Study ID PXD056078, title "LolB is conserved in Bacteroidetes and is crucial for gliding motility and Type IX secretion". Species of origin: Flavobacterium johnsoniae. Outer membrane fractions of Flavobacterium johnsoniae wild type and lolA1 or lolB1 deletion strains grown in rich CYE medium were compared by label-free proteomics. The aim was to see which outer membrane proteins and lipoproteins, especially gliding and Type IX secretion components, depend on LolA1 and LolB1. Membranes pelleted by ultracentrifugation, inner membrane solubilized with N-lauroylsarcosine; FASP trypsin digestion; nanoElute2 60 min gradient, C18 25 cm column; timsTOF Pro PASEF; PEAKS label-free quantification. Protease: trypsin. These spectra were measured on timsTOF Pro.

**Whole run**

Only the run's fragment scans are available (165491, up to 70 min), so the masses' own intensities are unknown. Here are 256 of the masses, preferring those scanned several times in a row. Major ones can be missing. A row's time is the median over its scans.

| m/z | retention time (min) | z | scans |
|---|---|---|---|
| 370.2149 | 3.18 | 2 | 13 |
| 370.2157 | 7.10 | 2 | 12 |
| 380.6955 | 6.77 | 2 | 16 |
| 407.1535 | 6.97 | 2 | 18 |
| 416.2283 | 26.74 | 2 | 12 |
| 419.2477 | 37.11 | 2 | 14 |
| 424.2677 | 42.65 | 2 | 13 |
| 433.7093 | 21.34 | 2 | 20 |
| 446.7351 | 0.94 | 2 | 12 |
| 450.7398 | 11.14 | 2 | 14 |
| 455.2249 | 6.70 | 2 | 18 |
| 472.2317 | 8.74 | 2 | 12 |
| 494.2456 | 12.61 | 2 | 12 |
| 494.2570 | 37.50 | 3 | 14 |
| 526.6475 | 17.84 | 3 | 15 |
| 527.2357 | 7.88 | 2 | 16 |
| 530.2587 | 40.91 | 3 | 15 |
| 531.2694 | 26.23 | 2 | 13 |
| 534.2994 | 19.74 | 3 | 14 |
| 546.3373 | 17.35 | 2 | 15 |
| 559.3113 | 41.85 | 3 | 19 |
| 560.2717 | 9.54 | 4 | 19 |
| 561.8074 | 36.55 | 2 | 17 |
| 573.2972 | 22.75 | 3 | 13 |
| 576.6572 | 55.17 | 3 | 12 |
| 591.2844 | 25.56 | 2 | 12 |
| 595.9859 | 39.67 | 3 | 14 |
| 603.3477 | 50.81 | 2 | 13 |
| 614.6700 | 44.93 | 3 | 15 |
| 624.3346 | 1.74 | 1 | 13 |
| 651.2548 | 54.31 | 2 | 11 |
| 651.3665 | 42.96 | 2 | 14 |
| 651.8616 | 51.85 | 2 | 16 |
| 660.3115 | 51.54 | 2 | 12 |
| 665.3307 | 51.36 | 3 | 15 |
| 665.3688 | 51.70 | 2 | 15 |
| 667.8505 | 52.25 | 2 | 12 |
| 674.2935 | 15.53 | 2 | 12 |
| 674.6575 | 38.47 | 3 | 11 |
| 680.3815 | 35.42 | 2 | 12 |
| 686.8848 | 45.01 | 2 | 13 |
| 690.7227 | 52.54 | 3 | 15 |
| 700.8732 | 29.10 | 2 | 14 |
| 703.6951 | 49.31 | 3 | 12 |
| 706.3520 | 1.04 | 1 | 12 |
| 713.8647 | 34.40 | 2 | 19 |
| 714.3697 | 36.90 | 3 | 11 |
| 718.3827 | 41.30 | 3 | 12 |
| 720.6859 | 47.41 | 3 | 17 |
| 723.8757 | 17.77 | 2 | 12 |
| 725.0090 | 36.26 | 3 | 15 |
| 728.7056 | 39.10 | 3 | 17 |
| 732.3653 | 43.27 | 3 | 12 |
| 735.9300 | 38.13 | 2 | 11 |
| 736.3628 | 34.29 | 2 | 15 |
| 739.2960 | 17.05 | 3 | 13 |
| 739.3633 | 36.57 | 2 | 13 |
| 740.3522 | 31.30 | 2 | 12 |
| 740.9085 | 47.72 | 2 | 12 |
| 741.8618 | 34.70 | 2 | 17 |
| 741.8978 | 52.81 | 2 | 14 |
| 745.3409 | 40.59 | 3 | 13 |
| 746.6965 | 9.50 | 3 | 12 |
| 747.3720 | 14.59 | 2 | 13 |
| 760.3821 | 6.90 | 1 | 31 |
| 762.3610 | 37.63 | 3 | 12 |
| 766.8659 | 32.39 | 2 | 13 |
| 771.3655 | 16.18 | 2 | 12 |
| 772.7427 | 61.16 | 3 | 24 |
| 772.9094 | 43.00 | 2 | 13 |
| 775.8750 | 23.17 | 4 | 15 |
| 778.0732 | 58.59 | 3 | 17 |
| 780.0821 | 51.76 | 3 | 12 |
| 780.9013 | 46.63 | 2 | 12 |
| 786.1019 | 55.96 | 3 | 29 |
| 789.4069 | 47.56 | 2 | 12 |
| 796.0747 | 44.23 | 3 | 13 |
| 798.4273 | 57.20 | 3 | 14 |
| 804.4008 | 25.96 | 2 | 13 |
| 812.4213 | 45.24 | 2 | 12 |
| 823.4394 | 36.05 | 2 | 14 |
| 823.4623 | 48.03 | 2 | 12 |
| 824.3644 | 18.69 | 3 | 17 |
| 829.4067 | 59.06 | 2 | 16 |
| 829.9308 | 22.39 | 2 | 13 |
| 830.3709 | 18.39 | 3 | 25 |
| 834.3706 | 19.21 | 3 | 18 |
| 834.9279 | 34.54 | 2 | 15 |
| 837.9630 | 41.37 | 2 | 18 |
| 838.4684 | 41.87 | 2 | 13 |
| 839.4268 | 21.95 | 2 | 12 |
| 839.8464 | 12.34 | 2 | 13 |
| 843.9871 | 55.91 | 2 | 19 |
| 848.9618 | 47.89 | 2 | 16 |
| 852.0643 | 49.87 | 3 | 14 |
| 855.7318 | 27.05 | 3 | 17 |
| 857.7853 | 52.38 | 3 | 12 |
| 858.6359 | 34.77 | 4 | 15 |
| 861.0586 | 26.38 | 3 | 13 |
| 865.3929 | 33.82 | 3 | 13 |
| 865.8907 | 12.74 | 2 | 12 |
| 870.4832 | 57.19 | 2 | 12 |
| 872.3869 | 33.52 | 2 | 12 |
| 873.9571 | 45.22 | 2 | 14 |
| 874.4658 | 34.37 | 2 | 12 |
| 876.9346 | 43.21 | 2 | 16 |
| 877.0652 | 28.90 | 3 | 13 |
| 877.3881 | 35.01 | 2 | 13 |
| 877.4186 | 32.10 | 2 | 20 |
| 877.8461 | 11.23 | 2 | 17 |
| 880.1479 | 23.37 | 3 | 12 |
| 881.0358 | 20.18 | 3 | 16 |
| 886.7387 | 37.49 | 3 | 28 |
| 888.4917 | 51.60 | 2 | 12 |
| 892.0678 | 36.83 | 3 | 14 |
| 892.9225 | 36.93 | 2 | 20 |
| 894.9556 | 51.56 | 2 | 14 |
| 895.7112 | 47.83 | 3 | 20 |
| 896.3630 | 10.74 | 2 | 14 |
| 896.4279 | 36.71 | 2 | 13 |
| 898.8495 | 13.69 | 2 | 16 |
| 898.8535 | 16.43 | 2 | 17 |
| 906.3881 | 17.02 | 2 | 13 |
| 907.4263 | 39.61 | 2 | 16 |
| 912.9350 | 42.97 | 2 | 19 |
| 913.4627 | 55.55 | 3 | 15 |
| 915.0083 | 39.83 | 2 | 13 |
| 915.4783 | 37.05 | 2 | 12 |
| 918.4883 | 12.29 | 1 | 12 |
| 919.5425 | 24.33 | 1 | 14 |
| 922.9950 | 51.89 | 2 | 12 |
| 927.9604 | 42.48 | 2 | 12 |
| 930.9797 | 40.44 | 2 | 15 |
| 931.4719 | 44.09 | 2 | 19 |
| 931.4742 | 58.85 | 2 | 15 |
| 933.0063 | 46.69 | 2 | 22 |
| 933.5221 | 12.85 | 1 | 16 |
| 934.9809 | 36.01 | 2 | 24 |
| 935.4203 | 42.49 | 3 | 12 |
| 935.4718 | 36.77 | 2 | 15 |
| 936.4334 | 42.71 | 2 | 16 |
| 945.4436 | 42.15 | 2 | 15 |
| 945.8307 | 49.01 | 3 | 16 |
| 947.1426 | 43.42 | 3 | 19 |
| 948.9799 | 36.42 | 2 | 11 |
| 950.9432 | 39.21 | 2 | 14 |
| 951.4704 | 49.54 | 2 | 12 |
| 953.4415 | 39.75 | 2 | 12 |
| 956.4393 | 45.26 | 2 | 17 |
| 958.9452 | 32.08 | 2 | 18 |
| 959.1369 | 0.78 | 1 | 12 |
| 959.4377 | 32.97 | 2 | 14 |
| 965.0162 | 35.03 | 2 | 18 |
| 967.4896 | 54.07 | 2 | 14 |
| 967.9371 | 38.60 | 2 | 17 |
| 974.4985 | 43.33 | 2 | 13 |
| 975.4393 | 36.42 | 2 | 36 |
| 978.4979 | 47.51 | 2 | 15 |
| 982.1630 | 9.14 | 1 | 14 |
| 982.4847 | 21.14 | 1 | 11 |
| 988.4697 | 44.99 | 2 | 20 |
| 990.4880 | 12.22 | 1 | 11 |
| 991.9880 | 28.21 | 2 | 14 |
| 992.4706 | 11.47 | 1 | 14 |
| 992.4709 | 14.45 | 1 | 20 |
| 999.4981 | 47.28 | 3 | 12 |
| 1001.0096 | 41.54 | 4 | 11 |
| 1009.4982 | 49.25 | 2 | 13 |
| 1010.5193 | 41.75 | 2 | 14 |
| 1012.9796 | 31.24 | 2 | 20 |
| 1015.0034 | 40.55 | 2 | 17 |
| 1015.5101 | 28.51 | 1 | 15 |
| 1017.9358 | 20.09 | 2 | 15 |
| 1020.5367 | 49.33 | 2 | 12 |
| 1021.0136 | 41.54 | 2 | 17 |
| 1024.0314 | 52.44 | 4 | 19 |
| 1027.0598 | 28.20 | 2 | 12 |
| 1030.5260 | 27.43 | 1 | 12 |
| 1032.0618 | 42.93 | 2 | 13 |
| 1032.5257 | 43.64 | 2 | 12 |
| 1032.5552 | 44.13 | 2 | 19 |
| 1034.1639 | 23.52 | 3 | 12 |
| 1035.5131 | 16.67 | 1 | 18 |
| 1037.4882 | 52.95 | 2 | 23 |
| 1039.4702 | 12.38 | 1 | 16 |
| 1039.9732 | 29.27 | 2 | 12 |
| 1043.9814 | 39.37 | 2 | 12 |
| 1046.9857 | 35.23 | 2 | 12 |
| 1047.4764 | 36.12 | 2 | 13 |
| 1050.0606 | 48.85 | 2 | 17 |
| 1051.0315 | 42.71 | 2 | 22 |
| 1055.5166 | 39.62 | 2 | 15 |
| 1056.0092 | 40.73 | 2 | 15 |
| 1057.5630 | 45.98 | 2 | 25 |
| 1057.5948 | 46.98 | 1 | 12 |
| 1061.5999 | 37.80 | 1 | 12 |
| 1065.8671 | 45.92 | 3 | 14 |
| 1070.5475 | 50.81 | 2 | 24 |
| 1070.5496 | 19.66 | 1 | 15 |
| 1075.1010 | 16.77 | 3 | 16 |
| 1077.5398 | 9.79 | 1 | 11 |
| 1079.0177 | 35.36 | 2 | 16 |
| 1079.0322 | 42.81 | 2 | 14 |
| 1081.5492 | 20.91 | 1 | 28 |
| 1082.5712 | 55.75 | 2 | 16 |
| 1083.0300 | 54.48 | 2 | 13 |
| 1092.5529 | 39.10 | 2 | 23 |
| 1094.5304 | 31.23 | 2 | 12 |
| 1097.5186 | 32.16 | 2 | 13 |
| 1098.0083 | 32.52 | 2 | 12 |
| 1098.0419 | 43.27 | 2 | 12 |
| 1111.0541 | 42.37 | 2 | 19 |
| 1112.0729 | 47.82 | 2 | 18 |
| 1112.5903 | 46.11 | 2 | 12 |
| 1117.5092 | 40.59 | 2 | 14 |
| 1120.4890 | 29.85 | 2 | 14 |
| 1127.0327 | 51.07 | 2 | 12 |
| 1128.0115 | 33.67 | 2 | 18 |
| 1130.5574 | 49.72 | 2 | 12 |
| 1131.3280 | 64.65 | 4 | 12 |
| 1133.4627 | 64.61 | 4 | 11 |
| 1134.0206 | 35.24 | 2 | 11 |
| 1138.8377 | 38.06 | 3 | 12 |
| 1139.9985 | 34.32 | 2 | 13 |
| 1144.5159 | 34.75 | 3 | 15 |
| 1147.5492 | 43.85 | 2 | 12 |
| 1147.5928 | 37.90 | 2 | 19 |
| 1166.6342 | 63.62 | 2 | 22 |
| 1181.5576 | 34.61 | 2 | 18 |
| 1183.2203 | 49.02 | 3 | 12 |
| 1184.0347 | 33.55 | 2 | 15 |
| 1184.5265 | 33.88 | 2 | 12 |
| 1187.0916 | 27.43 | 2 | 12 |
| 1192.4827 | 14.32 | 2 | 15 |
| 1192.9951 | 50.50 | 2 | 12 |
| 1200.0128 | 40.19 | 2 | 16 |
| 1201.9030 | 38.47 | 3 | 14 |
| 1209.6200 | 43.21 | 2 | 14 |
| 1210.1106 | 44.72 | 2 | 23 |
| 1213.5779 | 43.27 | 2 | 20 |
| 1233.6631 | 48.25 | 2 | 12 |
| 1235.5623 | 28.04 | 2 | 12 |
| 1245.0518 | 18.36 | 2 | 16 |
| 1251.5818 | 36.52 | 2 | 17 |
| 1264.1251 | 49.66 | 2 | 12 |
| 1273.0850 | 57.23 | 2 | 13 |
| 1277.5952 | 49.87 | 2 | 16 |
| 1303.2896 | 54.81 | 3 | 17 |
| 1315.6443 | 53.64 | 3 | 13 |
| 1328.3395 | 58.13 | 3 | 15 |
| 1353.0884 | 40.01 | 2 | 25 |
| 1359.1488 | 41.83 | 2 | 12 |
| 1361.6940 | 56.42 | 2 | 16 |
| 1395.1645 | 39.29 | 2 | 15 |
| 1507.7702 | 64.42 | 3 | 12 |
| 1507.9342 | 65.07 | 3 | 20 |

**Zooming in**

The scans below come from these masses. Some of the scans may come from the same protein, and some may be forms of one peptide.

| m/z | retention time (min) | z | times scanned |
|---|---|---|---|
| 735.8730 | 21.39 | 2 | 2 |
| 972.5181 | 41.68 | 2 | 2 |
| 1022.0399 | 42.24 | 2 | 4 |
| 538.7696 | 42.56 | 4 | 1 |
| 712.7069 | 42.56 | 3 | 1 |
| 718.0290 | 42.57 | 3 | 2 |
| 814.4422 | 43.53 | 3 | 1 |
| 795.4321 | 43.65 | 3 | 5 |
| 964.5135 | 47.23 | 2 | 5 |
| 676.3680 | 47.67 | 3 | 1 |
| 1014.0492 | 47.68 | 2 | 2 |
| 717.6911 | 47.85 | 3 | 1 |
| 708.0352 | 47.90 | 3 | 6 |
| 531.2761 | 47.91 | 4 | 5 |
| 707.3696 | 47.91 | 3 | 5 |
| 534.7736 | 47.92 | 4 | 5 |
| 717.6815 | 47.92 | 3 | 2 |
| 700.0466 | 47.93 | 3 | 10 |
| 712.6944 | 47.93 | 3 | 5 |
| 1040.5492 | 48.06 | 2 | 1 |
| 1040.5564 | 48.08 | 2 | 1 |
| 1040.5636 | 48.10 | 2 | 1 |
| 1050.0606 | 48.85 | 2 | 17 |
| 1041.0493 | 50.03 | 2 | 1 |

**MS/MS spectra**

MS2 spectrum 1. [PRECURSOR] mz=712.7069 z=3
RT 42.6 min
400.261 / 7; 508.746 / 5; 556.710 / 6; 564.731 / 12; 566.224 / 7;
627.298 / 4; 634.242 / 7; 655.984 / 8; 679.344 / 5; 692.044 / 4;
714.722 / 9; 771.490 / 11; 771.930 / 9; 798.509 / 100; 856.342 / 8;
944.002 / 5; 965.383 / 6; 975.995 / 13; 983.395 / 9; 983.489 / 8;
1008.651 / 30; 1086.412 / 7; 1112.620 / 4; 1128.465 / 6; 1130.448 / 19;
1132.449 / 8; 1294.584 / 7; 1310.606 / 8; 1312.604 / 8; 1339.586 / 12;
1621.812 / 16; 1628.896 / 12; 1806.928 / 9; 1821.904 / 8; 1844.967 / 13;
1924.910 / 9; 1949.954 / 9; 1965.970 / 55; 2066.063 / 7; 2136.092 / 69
Interpretation: AVSGTVSDNAGM[Oxidation]PLPGVSVLVK with a sodium ion in place of a proton (+21.982 Da); the site is not settled
Conf.: 40%
Also possible: none found
From: SusC-like TonB-dependent receptor (Fjoh_0403, A5FMY7), if the peptide is right
Matched peaks:
798.509 → y8
983.489 → y20^2
1008.651 → y10
1128.465 → b12
1621.812 → y16
1821.904 → y18
1965.970 → y20
2136.092 → precursor

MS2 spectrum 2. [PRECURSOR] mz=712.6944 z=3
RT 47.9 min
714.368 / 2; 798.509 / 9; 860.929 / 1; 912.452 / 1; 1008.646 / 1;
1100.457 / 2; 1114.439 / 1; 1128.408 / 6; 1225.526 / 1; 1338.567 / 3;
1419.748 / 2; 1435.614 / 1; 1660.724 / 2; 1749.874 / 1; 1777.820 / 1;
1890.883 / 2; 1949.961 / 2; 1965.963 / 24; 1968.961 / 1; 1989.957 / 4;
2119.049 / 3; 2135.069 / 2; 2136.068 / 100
Interpretation: AVSGTVSDNAGMPLPGVSVLVK plus a calcium ion in place of two protons (+37.947 Da), site not determined
Conf.: 40%
Also possible: none found
From: SusC-like TonB-dependent receptor (Fjoh_0403, A5FMY7), if the peptide is right
Matched peaks:
798.509 → y8
860.929 → y17^2
1008.646 → y10
1338.567 → b14
1435.614 → b15
1660.724 → b18-H2O
1777.820 → b19
1890.883 → b20
1965.963 → y20
1989.957 → b21
2136.068 → precursor

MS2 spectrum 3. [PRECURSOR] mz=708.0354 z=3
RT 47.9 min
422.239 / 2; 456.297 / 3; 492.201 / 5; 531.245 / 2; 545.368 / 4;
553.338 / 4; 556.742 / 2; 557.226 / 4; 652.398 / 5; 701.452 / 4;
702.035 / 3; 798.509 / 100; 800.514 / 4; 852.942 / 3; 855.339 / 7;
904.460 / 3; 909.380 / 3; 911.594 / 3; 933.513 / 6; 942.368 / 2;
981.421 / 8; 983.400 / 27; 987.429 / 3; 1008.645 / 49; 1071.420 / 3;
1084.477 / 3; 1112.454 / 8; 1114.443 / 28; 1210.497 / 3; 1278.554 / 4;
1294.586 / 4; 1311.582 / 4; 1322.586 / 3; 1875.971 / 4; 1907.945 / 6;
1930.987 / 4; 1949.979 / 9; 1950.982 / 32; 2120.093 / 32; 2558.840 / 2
Interpretation: AVSGTVSDNAGMPLPGVSVLVK plus an aluminium ion in place of three protons (+23.958 Da), site not determined
Conf.: 40%
Also possible: none found
From: SusC-like TonB-dependent receptor (Fjoh_0403, A5FMY7), if the peptide is right
Matched peaks:
456.297 → y9^2
545.368 → y5
553.338 → int PGVSVL
701.452 → y7
702.035 → precursor-H2O^3
798.509 → y8
855.339 → b9
904.460 → y18^2
911.594 → y9
983.400 → b11
1008.645 → y10
1114.443 → b12

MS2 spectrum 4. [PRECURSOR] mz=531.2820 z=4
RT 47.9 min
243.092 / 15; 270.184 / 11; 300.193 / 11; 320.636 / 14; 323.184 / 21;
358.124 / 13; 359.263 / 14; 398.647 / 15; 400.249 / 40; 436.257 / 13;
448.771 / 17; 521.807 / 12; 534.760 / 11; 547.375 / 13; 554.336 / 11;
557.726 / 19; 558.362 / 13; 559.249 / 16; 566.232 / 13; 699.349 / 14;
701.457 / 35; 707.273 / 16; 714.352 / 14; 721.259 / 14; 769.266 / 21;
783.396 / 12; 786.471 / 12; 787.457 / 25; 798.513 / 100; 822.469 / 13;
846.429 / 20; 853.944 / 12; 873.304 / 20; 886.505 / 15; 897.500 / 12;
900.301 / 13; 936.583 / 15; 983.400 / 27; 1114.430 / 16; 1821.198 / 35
Interpretation: AVSGTVSDNAGMPLPGVSVLVK and an aluminium ion in place of three protons (+23.958 Da), position not fixed by the fragments
Conf.: 40%
Also possible: none found
From: SusC-like TonB-dependent receptor (Fjoh_0403, A5FMY7), if the peptide is right
Matched peaks:
300.193 → int SVL
359.263 → y3
701.457 → y7
798.513 → y8
853.944 → y17^2
983.400 → b11
1114.430 → b12

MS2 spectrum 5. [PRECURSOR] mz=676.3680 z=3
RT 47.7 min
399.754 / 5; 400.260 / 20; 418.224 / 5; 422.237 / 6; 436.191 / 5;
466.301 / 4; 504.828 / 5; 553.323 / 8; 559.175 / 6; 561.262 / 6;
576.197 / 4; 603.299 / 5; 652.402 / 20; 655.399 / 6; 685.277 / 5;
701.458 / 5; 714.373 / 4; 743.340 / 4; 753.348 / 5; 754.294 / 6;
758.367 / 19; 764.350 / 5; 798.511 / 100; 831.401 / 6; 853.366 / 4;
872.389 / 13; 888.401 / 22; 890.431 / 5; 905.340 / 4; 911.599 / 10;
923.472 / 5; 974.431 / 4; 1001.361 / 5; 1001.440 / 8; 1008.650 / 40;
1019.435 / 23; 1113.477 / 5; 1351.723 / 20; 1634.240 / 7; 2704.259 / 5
Interpretation: VSGTVSDNAGMPLPGVSVLVK
Conf.: 90%
Also possible: none found
From: SusC-like TonB-dependent receptor (Fjoh_0403, A5FMY7)
Matched peaks:
399.754 → y8^2
504.828 → y10^2
701.458 → y7
798.511 → y8
888.401 → b10
911.599 → y9
1001.440 → b11-H2O
1008.650 → y10
1019.435 → b11

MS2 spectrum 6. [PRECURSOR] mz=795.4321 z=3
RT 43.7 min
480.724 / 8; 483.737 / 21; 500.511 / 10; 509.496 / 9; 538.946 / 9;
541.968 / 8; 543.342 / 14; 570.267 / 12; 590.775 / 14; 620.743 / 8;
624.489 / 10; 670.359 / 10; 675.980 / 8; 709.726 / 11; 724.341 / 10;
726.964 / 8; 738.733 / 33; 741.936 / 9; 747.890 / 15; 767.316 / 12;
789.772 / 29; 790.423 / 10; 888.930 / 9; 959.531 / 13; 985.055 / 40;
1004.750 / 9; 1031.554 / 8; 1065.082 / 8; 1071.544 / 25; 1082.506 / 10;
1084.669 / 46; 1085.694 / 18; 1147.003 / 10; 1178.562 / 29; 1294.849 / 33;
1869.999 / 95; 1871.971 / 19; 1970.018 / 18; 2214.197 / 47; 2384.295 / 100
Interpretation: AVSGTVSDNAGMPLPGVSVLVKGTK
Conf.: 60%
Also possible: none found
From: SusC-like TonB-dependent receptor (Fjoh_0403, A5FMY7), if the peptide is right
Matched peaks:
738.733 → y23^3
741.936 → y15^2
985.055 → y20^2
1031.554 → b22-H2O^2
1084.669 → y11
1869.999 → y19
2214.197 → y23

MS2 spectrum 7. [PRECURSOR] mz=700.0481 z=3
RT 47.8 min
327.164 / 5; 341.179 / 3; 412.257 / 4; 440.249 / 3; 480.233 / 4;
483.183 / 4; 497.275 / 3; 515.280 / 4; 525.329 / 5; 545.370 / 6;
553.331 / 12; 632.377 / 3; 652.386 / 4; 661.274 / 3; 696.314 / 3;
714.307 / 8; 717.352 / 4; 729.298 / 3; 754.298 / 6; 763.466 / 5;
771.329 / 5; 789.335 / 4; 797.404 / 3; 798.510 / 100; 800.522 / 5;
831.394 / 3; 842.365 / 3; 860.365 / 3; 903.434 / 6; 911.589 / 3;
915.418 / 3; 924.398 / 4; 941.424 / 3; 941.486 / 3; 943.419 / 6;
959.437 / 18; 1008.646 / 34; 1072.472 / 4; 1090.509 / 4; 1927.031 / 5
Compared with scan 5, this peptide measures about 71.04 Da heavier. Shared peaks include that scan's y8, y9 and y10. Moved by the same mass: scan 5's b10 to 959.437 (b11 here).
Interpretation: AVSGTVSDNAGMPLPGVSVLVK
Conf.: 90%
Also possible: none found
From: SusC-like TonB-dependent receptor (Fjoh_0403, A5FMY7)
Matched peaks:
440.249 → int PGVSV
497.275 → b6-H2O
515.280 → b6
545.370 → y5
553.331 → int PGVSVL
717.352 → b8
798.510 → y8
831.394 → b9
911.589 → y9
941.424 → b11-H2O
959.437 → b11
1008.646 → y10
1072.472 → b12-H2O

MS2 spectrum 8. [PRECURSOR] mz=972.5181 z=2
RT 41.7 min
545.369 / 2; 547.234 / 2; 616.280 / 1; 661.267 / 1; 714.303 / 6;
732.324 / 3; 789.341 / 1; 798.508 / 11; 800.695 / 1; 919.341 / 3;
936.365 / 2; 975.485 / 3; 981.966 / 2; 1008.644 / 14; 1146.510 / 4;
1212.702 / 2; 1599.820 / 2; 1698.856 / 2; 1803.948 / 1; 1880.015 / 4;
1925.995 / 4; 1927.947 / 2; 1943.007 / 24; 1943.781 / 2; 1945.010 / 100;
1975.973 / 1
Compared with scan 5, this peptide measures about 83.06 Da lighter. The peaks in common include scan 5's y8 and y10. Moved by the same mass: scan 5's b11 to 936.365 (b10 here).
Interpretation: SGTVSDNAGM[Oxidation]PLPGVSVLVK
Conf.: 90%
Also possible: none found
From: SusC-like TonB-dependent receptor (Fjoh_0403, A5FMY7)
Matched peaks:
545.369 → y5
547.234 → b6
661.267 → b7
714.303 → b8-H2O
732.324 → b8
789.341 → b9
798.508 → y8
919.341 → b10-NH3
936.365 → b10
1008.644 → y10
1146.510 → b12
1212.702 → y12
1599.820 → y16
1698.856 → b18

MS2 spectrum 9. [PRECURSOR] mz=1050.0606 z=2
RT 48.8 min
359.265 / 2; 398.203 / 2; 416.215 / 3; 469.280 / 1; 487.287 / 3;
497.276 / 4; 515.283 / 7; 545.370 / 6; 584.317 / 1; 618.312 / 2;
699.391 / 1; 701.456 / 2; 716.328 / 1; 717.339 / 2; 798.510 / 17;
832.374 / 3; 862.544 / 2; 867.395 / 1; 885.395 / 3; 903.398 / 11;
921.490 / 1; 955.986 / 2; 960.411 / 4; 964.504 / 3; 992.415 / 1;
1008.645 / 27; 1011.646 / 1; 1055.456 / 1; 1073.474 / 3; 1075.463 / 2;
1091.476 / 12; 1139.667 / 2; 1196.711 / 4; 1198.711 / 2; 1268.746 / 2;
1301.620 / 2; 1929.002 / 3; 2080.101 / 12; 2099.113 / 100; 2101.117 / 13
Relative to scan 7, this peptide measures about 0.98 Da heavier. Shared peaks include scan 7's b6, b8, y5, y8 and y10. Shifted by that mass: that scan's b9 to 832.374.
Interpretation: AVSGTVSDN[Deamidated]AGMPLPGVSVLVK
Conf.: 95%
Also possible: none found
From: SusC-like TonB-dependent receptor (Fjoh_0403, A5FMY7)
Matched peaks:
359.265 → y3
398.203 → b5-H2O
416.215 → b5
487.287 → a6
497.276 → b6-H2O
515.283 → b6
545.370 → y5
701.456 → y7
717.339 → b8
798.510 → y8
832.374 → b9
885.395 → b10-H2O
903.398 → b10
921.490 → y19^2
1008.645 → y10
1091.476 → b12
1196.711 → y12
1301.620 → b14
1929.002 → y20
2099.113 → precursor

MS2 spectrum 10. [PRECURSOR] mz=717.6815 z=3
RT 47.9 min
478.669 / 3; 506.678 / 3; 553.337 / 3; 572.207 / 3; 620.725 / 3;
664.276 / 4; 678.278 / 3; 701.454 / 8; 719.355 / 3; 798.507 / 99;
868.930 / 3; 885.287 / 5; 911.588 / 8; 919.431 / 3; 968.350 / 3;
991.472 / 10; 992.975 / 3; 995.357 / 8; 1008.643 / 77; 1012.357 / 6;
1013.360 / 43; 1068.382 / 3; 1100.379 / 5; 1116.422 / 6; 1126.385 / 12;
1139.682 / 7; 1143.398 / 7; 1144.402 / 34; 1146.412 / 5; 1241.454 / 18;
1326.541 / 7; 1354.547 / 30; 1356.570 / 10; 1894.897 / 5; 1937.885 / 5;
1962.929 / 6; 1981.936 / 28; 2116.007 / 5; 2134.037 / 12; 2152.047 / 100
Interpretation: AVSGTVSDNAGMPLPGVSVLVK plus an iron(III) ion in place of three protons (+52.911 Da), site not determined
Conf.: 40%
Also possible: none found
From: SusC-like TonB-dependent receptor (Fjoh_0403, A5FMY7), if the peptide is right
Matched peaks:
553.337 → int PGVSVL
701.454 → y7
798.507 → y8
911.588 → y9
1008.643 → y10
1012.357 → b11
1139.682 → y11
1143.398 → b12
1962.929 → y20-H2O

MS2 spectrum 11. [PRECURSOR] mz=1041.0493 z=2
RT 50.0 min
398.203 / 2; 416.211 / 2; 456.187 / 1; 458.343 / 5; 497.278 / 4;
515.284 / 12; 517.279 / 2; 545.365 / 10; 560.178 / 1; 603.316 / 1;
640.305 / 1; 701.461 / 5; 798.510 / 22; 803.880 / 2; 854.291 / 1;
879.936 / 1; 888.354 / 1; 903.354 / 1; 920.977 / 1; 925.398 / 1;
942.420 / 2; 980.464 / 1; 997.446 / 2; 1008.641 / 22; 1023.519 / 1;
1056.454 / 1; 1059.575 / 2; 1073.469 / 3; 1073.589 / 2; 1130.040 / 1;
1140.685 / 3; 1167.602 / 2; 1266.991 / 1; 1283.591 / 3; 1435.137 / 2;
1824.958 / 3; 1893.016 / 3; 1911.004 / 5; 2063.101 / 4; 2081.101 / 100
Interpretation: AVSGTVSDN[Ammonia-loss]AGMPLPGVSVLVK
Conf.: 35%
Also possible: none found
From: SusC-like TonB-dependent receptor (Fjoh_0403, A5FMY7), if the peptide is right
Matched peaks:
398.203 → b5-H2O
416.211 → b5
497.278 → b6-H2O
515.284 → b6
545.365 → y5
701.461 → y7
798.510 → y8
925.398 → b11-NH3
942.420 → b11
1008.641 → y10
1073.469 → b12
1283.591 → b14
1893.016 → y20-H2O
1911.004 → y20
2081.101 → precursor

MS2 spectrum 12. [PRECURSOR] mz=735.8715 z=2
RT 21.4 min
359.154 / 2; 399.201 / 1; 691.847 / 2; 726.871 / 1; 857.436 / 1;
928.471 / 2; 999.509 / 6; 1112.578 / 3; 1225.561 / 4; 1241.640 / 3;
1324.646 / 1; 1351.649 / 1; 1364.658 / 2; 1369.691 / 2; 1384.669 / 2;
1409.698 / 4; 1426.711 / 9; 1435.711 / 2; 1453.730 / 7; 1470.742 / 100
Interpretation: TQEIGLEMQFFK
Conf.: 90%
Also possible: none found
From: a variant or close relative of SusC-like TonB-dependent receptor (Fjoh_0403, A5FMY7)
Matched peaks:
359.154 → b3
726.871 → precursor-H2O^2
999.509 → y8
1112.578 → y9
1241.640 → y10
1324.646 → b11
1351.649 → y11-H2O
1369.691 → y11
1470.742 → precursor

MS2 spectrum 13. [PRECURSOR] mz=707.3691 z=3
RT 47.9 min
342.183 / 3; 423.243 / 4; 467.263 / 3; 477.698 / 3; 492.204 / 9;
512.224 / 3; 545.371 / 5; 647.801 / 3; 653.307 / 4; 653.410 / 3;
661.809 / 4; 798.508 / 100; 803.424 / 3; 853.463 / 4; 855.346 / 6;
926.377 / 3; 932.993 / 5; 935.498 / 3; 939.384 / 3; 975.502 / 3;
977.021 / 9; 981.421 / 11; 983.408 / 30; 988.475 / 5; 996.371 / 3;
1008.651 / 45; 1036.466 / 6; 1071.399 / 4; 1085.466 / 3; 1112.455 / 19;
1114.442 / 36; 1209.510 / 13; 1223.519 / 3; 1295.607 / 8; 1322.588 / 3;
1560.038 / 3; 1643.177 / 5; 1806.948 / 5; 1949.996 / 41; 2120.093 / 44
Interpretation: AVSGTVSDNAGMPLPGVSVLVK with a sodium ion in place of a proton (+21.982 Da) (unlocalised)
Conf.: 40%
Also possible: none found
From: SusC-like TonB-dependent receptor (Fjoh_0403, A5FMY7), if the peptide is right
Matched peaks:
342.183 → int MPL
545.371 → y5
798.508 → y8
803.424 → y16^2
975.502 → y20^2
981.421 → b11
1008.651 → y10
1112.455 → b12
1209.510 → b13
1322.588 → b14
1949.996 → y20
2120.093 → precursor

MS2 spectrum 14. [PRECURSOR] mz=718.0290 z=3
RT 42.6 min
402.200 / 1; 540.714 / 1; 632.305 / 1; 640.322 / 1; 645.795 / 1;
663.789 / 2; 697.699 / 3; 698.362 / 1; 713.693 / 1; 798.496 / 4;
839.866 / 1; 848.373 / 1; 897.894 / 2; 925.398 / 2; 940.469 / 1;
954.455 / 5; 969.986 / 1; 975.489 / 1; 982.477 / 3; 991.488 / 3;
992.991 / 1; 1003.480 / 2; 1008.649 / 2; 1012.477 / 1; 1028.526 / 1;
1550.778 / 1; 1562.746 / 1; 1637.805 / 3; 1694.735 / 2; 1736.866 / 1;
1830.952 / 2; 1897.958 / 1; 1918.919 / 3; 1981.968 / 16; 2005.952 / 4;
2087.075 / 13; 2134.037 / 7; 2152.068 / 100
Interpretation: AVSGTVSDNAGM[Oxidation]PLPGVSVLVK and a potassium ion in place of a proton (+37.956 Da), position not fixed by the fragments
Conf.: 40%
Also possible: none found
From: SusC-like TonB-dependent receptor (Fjoh_0403, A5FMY7), if the peptide is right
Matched peaks:
798.496 → y8
982.477 → y20-H2O^2
991.488 → y20^2
1008.649 → y10
1550.778 → y15
1637.805 → y16
1694.735 → b18
1736.866 → y17
1981.968 → y20
2005.952 → b21
2152.068 → precursor

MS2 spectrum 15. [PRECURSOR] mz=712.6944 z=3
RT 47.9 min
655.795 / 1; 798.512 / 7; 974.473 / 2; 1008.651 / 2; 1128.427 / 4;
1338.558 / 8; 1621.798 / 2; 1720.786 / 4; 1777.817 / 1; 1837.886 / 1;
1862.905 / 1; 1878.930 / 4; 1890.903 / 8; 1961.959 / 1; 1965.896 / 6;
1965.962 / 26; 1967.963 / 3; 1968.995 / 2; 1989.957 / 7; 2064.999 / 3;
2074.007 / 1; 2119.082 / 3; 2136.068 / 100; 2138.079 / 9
Interpretation: AVSGTVSDNAGMPLPGVSVLVK + a calcium ion in place of two protons (+37.947 Da) (site open)
Conf.: 40%
Also possible: none found
From: SusC-like TonB-dependent receptor (Fjoh_0403, A5FMY7), if the peptide is right
Matched peaks:
798.512 → y8
974.473 → y20-H2O^2
1008.651 → y10
1128.427 → b12
1338.558 → b14
1621.798 → y16
1777.817 → b19
1862.905 → a20
1878.930 → y19
1890.903 → b20
1961.959 → a21
1965.962 → y20
1989.957 → b21
2064.999 → y21
2136.068 → precursor

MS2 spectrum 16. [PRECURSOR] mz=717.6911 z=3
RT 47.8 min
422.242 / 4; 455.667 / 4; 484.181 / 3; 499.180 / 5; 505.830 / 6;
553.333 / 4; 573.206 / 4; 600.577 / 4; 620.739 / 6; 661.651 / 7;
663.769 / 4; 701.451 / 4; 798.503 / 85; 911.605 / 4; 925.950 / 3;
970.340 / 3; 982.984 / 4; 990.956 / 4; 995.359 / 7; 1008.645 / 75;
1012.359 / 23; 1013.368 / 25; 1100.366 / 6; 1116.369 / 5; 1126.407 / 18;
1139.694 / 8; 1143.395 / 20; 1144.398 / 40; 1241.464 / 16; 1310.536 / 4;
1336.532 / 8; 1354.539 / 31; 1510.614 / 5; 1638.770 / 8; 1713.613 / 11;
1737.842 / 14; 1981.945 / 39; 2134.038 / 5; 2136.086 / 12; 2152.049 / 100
Interpretation: AVSGTVSDNAGMPLPGVSVLVK with an iron(III) ion in place of three protons (+52.911 Da) (unlocalised)
Conf.: 40%
Also possible: none found
From: SusC-like TonB-dependent receptor (Fjoh_0403, A5FMY7), if the peptide is right
Matched peaks:
553.333 → int PGVSVL
701.451 → y7
798.503 → y8
911.605 → y9
990.956 → y20^2
1008.645 → y10
1012.359 → b11
1013.368 → b11 iso1
1139.694 → y11
1143.395 → b12

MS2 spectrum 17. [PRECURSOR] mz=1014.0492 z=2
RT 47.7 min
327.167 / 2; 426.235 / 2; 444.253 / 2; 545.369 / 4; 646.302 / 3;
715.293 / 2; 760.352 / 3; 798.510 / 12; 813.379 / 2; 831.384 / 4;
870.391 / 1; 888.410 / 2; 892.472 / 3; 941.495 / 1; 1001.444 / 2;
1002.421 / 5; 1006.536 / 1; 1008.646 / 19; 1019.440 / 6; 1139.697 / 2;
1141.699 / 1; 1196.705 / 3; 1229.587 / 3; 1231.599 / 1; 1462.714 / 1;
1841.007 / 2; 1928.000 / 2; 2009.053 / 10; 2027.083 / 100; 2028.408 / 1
Same neutral mass as scan 5, at another charge and at about the same time. Recurring here: scan 5's b10, b11, y8 and y10.
Interpretation: VSGTVSDNAGMPLPGVSVLVK
Conf.: 99%
Also possible: none found
From: SusC-like TonB-dependent receptor (Fjoh_0403, A5FMY7)
Matched peaks:
327.167 → b4-H2O
426.235 → b5-H2O
444.253 → b5
545.369 → y5
646.302 → b7
760.352 → b8
798.510 → y8
813.379 → b9-H2O
831.384 → b9
870.391 → b10-H2O
888.410 → b10
892.472 → y18^2
1001.444 → b11-H2O
1002.421 → b11-NH3
1008.646 → y10
1019.440 → b11
1139.697 → y11
1196.705 → y12
1229.587 → b13
1841.007 → y19
1928.000 → y20
2027.083 → precursor

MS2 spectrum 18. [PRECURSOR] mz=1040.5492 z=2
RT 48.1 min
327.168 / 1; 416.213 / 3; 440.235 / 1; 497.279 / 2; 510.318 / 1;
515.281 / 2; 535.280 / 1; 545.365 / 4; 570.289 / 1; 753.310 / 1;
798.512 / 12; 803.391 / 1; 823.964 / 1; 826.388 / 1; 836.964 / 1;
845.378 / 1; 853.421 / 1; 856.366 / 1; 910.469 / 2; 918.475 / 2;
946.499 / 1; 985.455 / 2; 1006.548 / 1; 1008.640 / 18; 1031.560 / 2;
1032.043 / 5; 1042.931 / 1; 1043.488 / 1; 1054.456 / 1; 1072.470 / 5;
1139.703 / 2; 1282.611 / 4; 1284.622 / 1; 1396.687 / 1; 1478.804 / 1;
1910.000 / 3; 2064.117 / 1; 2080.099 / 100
Interpretation: AVSGTVSD[Dehydrated]NAGMPLPGVSVLVK
Conf.: 35%
Also possible: none found
From: SusC-like TonB-dependent receptor (Fjoh_0403, A5FMY7), if the peptide is right
Matched peaks:
416.213 → b5
515.281 → b6
545.365 → y5
798.512 → y8
946.499 → y20-H2O^2
1008.640 → y10
1031.560 → precursor-H2O^2
1032.043 → precursor-NH3^2
1054.456 → b12-H2O
1072.470 → b12
1282.611 → b14
1478.804 → y15
1910.000 → y20
2080.099 → precursor

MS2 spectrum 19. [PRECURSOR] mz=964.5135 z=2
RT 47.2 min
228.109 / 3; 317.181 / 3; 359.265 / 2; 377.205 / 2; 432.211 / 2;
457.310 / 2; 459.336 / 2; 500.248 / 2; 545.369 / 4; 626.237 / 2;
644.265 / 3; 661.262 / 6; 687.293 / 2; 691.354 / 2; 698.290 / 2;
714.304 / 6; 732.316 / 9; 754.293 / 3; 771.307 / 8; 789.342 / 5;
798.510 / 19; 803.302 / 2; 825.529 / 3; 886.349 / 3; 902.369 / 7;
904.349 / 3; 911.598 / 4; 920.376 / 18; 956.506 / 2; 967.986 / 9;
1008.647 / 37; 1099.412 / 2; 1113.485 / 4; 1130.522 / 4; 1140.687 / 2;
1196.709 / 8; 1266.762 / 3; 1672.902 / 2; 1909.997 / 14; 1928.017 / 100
Against scan 8, this peptide measures about 16.01 Da lighter. Recurring here: that scan's b8, b9, y5, y8 and y10. Moved by the same mass: scan 8's b10 to 920.376, b12 to 1130.522, y12 to 1196.709.
Interpretation: SGTVSDNAGMPLPGVSVLVK
Conf.: 90%
Also possible: none found
From: SusC-like TonB-dependent receptor (Fjoh_0403, A5FMY7)
Matched peaks:
359.265 → y3
432.211 → b5
545.369 → y5
644.265 → b7-NH3
714.304 → b8-H2O
732.316 → b8
789.342 → b9
798.510 → y8
902.369 → b10-H2O
911.598 → y9
920.376 → b10
1008.647 → y10
1113.485 → b12-NH3
1130.522 → b12
1196.709 → y12
1928.017 → precursor

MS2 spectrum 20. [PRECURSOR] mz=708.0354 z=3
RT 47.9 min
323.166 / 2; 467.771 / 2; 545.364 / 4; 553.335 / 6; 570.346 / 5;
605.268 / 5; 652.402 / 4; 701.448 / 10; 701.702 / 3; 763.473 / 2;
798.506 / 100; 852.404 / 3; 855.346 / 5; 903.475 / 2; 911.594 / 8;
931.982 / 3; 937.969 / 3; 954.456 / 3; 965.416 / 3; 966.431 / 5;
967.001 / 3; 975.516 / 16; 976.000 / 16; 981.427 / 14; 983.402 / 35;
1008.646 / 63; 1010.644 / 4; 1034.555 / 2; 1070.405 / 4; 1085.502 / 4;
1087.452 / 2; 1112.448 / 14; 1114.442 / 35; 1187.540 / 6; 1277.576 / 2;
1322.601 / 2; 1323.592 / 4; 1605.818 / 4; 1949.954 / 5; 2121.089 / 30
Interpretation: AVSGTVSDNAGMPLPGVSVLVK, carrying an aluminium ion in place of three protons (+23.958 Da) at an undetermined site
Conf.: 40%
Also possible: none found
From: SusC-like TonB-dependent receptor (Fjoh_0403, A5FMY7), if the peptide is right
Matched peaks:
545.364 → y5
553.335 → int PGVSVL
570.346 → y11^2
798.506 → y8
855.346 → b9
911.594 → y9
983.402 → b11
1008.646 → y10
1114.442 → b12

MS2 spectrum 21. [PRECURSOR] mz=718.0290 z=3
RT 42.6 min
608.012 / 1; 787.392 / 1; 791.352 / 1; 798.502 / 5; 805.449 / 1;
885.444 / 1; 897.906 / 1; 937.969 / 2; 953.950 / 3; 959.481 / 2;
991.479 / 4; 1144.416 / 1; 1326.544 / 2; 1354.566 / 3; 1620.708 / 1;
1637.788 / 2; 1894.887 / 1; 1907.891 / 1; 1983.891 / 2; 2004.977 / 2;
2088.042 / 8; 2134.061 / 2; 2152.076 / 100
Interpretation: AVSGTVSDNAGM[Oxidation]PLPGVSVLVK with a potassium ion in place of a proton (+37.956 Da) (unlocalised)
Conf.: 40%
Also possible: none found
From: SusC-like TonB-dependent receptor (Fjoh_0403, A5FMY7), if the peptide is right
Matched peaks:
798.502 → y8
959.481 → y20-CH4SO^2
991.479 → y20^2
1144.416 → b12
1354.566 → b14
1637.788 → y16

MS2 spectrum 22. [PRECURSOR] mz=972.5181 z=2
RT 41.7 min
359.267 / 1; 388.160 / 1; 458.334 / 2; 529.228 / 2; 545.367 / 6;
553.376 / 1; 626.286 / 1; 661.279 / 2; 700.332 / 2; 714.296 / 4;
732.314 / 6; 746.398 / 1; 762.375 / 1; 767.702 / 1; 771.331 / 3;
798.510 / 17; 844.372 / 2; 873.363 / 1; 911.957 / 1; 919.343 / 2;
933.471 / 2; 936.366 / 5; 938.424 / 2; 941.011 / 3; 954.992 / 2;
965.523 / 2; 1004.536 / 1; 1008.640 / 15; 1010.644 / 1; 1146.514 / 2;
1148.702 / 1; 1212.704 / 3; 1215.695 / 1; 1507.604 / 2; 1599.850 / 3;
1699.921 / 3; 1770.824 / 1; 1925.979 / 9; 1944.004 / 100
Same precursor as scan 8 and at about the same time. Recurring here: that scan's b8, b10, b12, y5, y8, y10, y12 and y16.
Interpretation: SGTVSDNAGM[Oxidation]PLPGVSVLVK
Conf.: 90%
Also possible: none found
From: SusC-like TonB-dependent receptor (Fjoh_0403, A5FMY7)
Matched peaks:
359.267 → y3
458.334 → y4
529.228 → b6-H2O
545.367 → y5
661.279 → b7
714.296 → b8-H2O
732.314 → b8
771.331 → b9-H2O
798.510 → y8
919.343 → b10-NH3
936.366 → b10
1008.640 → y10
1146.514 → b12
1148.702 → y12-CH4SO
1212.704 → y12
1599.850 → y16
1944.004 → precursor

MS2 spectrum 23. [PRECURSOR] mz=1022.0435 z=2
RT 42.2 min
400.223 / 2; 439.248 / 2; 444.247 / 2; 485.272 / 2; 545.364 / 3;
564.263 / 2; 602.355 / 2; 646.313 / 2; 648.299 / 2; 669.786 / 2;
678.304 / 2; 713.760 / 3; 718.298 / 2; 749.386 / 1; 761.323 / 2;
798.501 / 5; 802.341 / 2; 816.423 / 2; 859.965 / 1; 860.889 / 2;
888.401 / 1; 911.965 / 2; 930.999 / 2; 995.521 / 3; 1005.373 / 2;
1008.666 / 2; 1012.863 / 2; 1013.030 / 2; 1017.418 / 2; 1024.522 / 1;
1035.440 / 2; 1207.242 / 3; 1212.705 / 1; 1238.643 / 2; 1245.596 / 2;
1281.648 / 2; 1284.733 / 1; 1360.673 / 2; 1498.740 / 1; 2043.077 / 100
Relative to scan 17, this peptide measures about 15.99 Da heavier. Shared peaks include that scan's b5, b7, b10, y5 and y8. Shifted by that mass: that scan's b11 to 1035.440, b13 to 1245.596, y12 to 1212.705.
Interpretation: VSGTVSDNAGM[Oxidation]PLPGVSVLVK
Conf.: 90%
Also possible: none found
From: SusC-like TonB-dependent receptor (Fjoh_0403, A5FMY7)
Matched peaks:
444.247 → b5
545.364 → y5
646.313 → b7
798.501 → y8
888.401 → b10
1013.030 → precursor-H2O^2
1017.418 → b11-H2O
1035.440 → b11
1212.705 → y12
1245.596 → b13
1498.740 → b16
2043.077 → precursor

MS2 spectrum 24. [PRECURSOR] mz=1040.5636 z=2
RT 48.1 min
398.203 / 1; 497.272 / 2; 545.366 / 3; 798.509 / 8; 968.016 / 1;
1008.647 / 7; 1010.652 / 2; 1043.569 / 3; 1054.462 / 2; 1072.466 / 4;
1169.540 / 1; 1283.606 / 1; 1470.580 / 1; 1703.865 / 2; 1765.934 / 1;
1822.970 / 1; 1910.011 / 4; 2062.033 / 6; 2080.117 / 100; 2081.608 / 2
Interpretation: AVSGT[Dehydrated]VSDNAGMPLPGVSVLVK
Conf.: 20%
Also possible: AVSGTVSD[Dehydrated]NAGMPLPGVSVLVK (confidence 5%); AVSGTVS[Dehydrated]DNAGMPLPGVSVLVK (confidence 5%)
Localization is not certain.
From: SusC-like TonB-dependent receptor (Fjoh_0403, A5FMY7), if the peptide is right
Matched peaks (first sequence):
398.203 → b5
497.272 → b6
545.366 → y5
798.509 → y8
1008.647 → y10
1054.462 → b12-H2O
1072.466 → b12
1169.540 → b13
1765.934 → y18
1822.970 → y19
1910.011 → y20
2080.117 → precursor

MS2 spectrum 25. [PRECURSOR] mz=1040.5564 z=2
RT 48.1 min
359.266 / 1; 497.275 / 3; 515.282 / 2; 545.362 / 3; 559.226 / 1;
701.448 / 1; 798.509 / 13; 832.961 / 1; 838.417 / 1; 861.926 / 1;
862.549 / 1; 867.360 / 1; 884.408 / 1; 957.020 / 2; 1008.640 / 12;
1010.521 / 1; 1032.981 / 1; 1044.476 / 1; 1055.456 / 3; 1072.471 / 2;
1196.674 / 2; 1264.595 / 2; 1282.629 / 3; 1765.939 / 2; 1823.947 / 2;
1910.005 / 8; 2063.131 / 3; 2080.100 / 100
Interpretation: AVSGTVSD[Dehydrated]NAGMPLPGVSVLVK
Conf.: 20%
Also possible: AVSGTVS[Dehydrated]DNAGMPLPGVSVLVK (confidence 20%)
Localization is not certain.
From: SusC-like TonB-dependent receptor (Fjoh_0403, A5FMY7), if the peptide is right
Matched peaks (first sequence):
359.266 → y3
497.275 → b6-H2O
515.282 → b6
545.362 → y5
701.448 → y7
798.509 → y8
832.961 → y17^2
884.408 → b10
1008.640 → y10
1044.476 → a12
1055.456 → b12-NH3
1072.471 → b12
1264.595 → b14-H2O
1282.629 → b14
1765.939 → y18
1910.005 → y20
2080.100 → precursor

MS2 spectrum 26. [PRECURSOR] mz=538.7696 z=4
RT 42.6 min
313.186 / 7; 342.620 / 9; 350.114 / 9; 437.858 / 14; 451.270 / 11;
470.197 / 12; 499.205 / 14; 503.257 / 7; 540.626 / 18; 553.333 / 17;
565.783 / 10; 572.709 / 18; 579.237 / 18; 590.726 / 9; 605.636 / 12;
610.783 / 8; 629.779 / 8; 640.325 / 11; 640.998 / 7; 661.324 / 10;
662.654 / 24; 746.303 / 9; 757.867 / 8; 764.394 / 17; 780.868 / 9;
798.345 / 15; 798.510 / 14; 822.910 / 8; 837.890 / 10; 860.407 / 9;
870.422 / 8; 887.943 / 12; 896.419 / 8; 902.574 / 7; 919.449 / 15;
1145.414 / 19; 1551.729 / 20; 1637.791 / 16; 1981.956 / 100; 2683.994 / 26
Interpretation: no peptide assigned

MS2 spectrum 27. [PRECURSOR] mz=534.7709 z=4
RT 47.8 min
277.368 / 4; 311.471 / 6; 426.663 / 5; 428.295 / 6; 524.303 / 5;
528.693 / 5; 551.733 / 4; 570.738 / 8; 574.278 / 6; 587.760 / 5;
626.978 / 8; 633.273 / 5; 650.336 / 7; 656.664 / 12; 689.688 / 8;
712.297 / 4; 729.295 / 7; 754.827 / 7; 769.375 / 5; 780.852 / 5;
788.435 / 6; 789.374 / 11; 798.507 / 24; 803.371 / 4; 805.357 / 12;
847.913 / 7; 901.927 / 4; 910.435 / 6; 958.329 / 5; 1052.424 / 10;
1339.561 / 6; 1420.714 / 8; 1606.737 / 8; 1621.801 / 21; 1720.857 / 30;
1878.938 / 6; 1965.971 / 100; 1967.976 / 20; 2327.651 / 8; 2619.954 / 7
Interpretation: unidentified

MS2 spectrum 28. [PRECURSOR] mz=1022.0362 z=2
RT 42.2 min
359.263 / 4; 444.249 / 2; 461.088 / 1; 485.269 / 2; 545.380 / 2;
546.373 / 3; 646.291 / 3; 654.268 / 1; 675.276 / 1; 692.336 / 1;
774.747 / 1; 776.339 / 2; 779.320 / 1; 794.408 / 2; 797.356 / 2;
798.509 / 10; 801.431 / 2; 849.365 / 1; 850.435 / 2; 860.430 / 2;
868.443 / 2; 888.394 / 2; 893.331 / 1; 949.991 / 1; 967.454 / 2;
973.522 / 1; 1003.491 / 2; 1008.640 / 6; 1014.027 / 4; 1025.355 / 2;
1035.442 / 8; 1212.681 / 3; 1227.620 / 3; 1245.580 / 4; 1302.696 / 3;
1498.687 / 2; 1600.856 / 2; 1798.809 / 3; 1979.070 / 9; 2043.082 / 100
Same precursor as scan 23 and at about the same time. The peaks in common include that scan's b5, b10, b11, b13, y8 and y12.
Interpretation: VSGTVSDNAGM[Oxidation]PLPGVSVLVK
Conf.: 85%
Also possible: none found
From: SusC-like TonB-dependent receptor (Fjoh_0403, A5FMY7)
Matched peaks:
359.263 → y3
444.249 → b5
798.509 → y8
888.394 → b10
1008.640 → y10
1035.442 → b11
1212.681 → y12
1245.580 → b13
2043.082 → precursor

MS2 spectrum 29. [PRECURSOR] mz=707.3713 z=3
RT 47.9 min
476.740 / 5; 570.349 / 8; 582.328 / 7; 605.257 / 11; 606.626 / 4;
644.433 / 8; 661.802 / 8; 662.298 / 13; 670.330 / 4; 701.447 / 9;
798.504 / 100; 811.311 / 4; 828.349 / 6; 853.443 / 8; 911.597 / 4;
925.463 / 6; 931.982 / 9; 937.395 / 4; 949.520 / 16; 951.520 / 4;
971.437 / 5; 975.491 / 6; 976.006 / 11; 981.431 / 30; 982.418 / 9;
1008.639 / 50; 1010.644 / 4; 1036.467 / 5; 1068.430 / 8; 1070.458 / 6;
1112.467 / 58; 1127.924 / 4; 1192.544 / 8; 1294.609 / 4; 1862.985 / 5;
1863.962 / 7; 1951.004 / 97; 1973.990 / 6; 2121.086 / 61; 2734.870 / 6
Interpretation: AVSGTVSDNAGMPLPGVSVLVK with a sodium ion in place of a proton (+21.982 Da); the site is not settled
Conf.: 40%
Also possible: none found
From: SusC-like TonB-dependent receptor (Fjoh_0403, A5FMY7), if the peptide is right
Matched peaks:
570.349 → y11^2
644.433 → y6
701.447 → y7
798.504 → y8
911.597 → y9
931.982 → y19^2
975.491 → y20^2
981.431 → b11
1008.639 → y10
1112.467 → b12
1862.985 → y19
1973.990 → b21

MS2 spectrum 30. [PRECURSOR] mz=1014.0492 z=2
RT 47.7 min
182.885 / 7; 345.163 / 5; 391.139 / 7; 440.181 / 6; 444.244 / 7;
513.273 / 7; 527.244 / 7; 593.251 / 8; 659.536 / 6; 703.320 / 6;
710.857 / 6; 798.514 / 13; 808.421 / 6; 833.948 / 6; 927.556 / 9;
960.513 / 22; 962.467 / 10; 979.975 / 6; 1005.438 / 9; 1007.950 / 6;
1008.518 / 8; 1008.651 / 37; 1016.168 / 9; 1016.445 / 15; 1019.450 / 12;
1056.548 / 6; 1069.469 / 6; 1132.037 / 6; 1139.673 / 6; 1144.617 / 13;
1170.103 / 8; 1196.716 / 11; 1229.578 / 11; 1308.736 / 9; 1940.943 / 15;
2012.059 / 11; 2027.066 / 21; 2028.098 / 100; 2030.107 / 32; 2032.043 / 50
The same precursor as scan 17 and at about the same time. Recurring here: that scan's b5, b11, b13, y8, y10, y11 and y12.
Interpretation: VSGTVSDNAGMPLPGVSVLVK
Conf.: 90%
Also possible: none found
From: SusC-like TonB-dependent receptor (Fjoh_0403, A5FMY7)
Matched peaks:
444.244 → b5
513.273 → b6-H2O
798.514 → y8
1008.651 → y10
1019.450 → b11
1139.673 → y11
1196.716 → y12
1229.578 → b13

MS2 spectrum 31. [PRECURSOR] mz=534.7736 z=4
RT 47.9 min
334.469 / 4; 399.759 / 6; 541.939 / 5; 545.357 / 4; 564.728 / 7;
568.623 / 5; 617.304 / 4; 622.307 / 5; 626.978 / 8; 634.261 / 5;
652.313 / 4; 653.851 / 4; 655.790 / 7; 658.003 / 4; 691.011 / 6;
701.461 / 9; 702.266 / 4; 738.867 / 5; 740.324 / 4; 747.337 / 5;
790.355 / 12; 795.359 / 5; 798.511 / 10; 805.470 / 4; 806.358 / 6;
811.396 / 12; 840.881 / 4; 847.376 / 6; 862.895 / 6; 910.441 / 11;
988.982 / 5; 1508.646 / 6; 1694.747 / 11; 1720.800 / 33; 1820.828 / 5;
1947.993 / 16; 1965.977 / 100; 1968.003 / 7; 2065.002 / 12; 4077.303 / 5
Interpretation: AVSGTVSDNAGMPLPGVSVLVK with a calcium ion in place of two protons (+37.947 Da); the site is not settled
Conf.: 40%
Also possible: none found
From: SusC-like TonB-dependent receptor (Fjoh_0403, A5FMY7), if the peptide is right
Matched peaks:
399.759 → y8^2
545.357 → y5
701.461 → y7
798.511 → y8
811.396 → y16^2
1965.977 → y20
2065.002 → y21

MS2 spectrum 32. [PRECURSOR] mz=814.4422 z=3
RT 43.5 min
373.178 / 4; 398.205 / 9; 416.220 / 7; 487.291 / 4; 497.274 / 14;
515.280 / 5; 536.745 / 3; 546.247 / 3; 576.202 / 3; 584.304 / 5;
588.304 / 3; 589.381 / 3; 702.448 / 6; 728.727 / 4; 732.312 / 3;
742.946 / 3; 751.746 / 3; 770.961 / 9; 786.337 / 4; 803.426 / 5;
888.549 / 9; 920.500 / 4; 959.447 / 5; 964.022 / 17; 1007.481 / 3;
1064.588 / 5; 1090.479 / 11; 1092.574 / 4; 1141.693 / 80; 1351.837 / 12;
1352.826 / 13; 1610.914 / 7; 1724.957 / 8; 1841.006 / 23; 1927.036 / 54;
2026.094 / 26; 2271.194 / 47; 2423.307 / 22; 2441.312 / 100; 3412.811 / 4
Relative to scan 7, the neutral mass is about 343.18 Da heavier. The peaks in common include scan 7's b6 and b11. Shifted by that mass: that scan's y5 to 888.549 (y8 here), y8 to 1141.693 (y11 here), y10 to 1351.837 (y13 here).
Interpretation: AVSGTVSDNAGMPLPGVSVLVK[Carbamidomethyl]GTK
Conf.: 65%
Also possible: AVSGTVSDNAGMPLPGVSVLVKGTK[Carbamidomethyl] (confidence 5%)
Localization is not certain.
From: SusC-like TonB-dependent receptor (Fjoh_0403, A5FMY7), if the peptide is right
Matched peaks (first sequence):
398.205 → b5-H2O
416.220 → b5
497.274 → b6-H2O
515.280 → b6
584.304 → b7-H2O
702.448 → y6
728.727 → y22^3
888.549 → y8
920.500 → y18^2
959.447 → b11
964.022 → y19^2
1090.479 → b12
1092.574 → y22^2
1141.693 → y11
1351.837 → y13
1610.914 → y16
1724.957 → y17
1927.036 → y19
2026.094 → y20
2271.194 → y23
2441.312 → precursor

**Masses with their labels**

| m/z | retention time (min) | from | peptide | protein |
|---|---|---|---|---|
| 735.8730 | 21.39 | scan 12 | TQEIGLEMQFFK | a variant or close relative of SusC-like TonB-dependent receptor (A5FMY7) |
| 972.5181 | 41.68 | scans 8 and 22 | SGTVSDNAGM[Oxidation]PLPGVSVLVK | SusC-like TonB-dependent receptor (A5FMY7) |
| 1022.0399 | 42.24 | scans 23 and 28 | VSGTVSDNAGM[Oxidation]PLPGVSVLVK | SusC-like TonB-dependent receptor (A5FMY7) |
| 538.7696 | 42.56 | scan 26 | unassigned | - |
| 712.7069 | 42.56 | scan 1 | AVSGTVSDNAGM[Oxidation]PLPGVSVLVK and a sodium ion in place of a proton (+21.982 Da), position not fixed by the fragments (only a guess) | SusC-like TonB-dependent receptor (A5FMY7), if the peptide is right |
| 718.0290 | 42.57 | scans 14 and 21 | AVSGTVSDNAGM[Oxidation]PLPGVSVLVK + a potassium ion in place of a proton (+37.956 Da) (site open) (only a guess) | SusC-like TonB-dependent receptor (A5FMY7), if the peptide is right |
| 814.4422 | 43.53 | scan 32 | AVSGTVSDNAGMPLPGVSVLVK[Carbamidomethyl]GTK (uncertain) | SusC-like TonB-dependent receptor (A5FMY7), if the peptide is right |
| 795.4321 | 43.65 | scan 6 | AVSGTVSDNAGMPLPGVSVLVKGTK (uncertain) | SusC-like TonB-dependent receptor (A5FMY7), if the peptide is right |
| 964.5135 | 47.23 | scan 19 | SGTVSDNAGMPLPGVSVLVK | SusC-like TonB-dependent receptor (A5FMY7) |
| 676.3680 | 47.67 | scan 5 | VSGTVSDNAGMPLPGVSVLVK | SusC-like TonB-dependent receptor (A5FMY7) |
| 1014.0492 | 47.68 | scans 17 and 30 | VSGTVSDNAGMPLPGVSVLVK | SusC-like TonB-dependent receptor (A5FMY7) |
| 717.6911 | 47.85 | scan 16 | AVSGTVSDNAGMPLPGVSVLVK with an iron(III) ion in place of three protons (+52.911 Da); the site is not settled (only a guess) | SusC-like TonB-dependent receptor (A5FMY7), if the peptide is right |
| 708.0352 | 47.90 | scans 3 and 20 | AVSGTVSDNAGMPLPGVSVLVK with an aluminium ion in place of three protons (+23.958 Da) (unlocalised) (only a guess) | SusC-like TonB-dependent receptor (A5FMY7), if the peptide is right |
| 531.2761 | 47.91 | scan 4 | AVSGTVSDNAGMPLPGVSVLVK plus an aluminium ion in place of three protons (+23.958 Da), site not determined (only a guess) | SusC-like TonB-dependent receptor (A5FMY7), if the peptide is right |
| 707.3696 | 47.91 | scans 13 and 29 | AVSGTVSDNAGMPLPGVSVLVK and a sodium ion in place of a proton (+21.982 Da), position not fixed by the fragments (only a guess) | SusC-like TonB-dependent receptor (A5FMY7), if the peptide is right |
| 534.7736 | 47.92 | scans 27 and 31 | AVSGTVSDNAGMPLPGVSVLVK and a calcium ion in place of two protons (+37.947 Da), position not fixed by the fragments (only a guess) | SusC-like TonB-dependent receptor (A5FMY7), if the peptide is right |
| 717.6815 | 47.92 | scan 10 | AVSGTVSDNAGMPLPGVSVLVK with an iron(III) ion in place of three protons (+52.911 Da) (unlocalised) (only a guess) | SusC-like TonB-dependent receptor (A5FMY7), if the peptide is right |
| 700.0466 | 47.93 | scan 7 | AVSGTVSDNAGMPLPGVSVLVK | SusC-like TonB-dependent receptor (A5FMY7) |
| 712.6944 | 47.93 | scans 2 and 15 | AVSGTVSDNAGMPLPGVSVLVK, carrying a calcium ion in place of two protons (+37.947 Da) at an undetermined site (only a guess) | SusC-like TonB-dependent receptor (A5FMY7), if the peptide is right |
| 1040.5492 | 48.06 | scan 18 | AVSGTVSD[Dehydrated]NAGMPLPGVSVLVK (only a guess) | SusC-like TonB-dependent receptor (A5FMY7), if the peptide is right |
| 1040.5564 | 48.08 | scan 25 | AVSGTVSD[Dehydrated]NAGMPLPGVSVLVK (only a guess) | SusC-like TonB-dependent receptor (A5FMY7), if the peptide is right |
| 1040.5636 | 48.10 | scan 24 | AVSGT[Dehydrated]VSDNAGMPLPGVSVLVK (only a guess) | SusC-like TonB-dependent receptor (A5FMY7), if the peptide is right |
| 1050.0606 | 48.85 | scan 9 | AVSGTVSDN[Deamidated]AGMPLPGVSVLVK | SusC-like TonB-dependent receptor (A5FMY7) |
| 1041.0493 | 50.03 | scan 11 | AVSGTVSDN[Ammonia-loss]AGMPLPGVSVLVK (only a guess) | SusC-like TonB-dependent receptor (A5FMY7), if the peptide is right |

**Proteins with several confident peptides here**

- Scans 5, 7, 8, 9, 12, 17, 19, 22, 23, 28 and 30: 4 peptides of SusC-like TonB-dependent receptor (Fjoh_0403, A5FMY7) or of its close relatives. Scans 1, 2, 3, 4, 6, 10, 11, 13, 14, 15, 16, 18, 20, 21, 24, 25, 29, 31 and 32 may belong here too.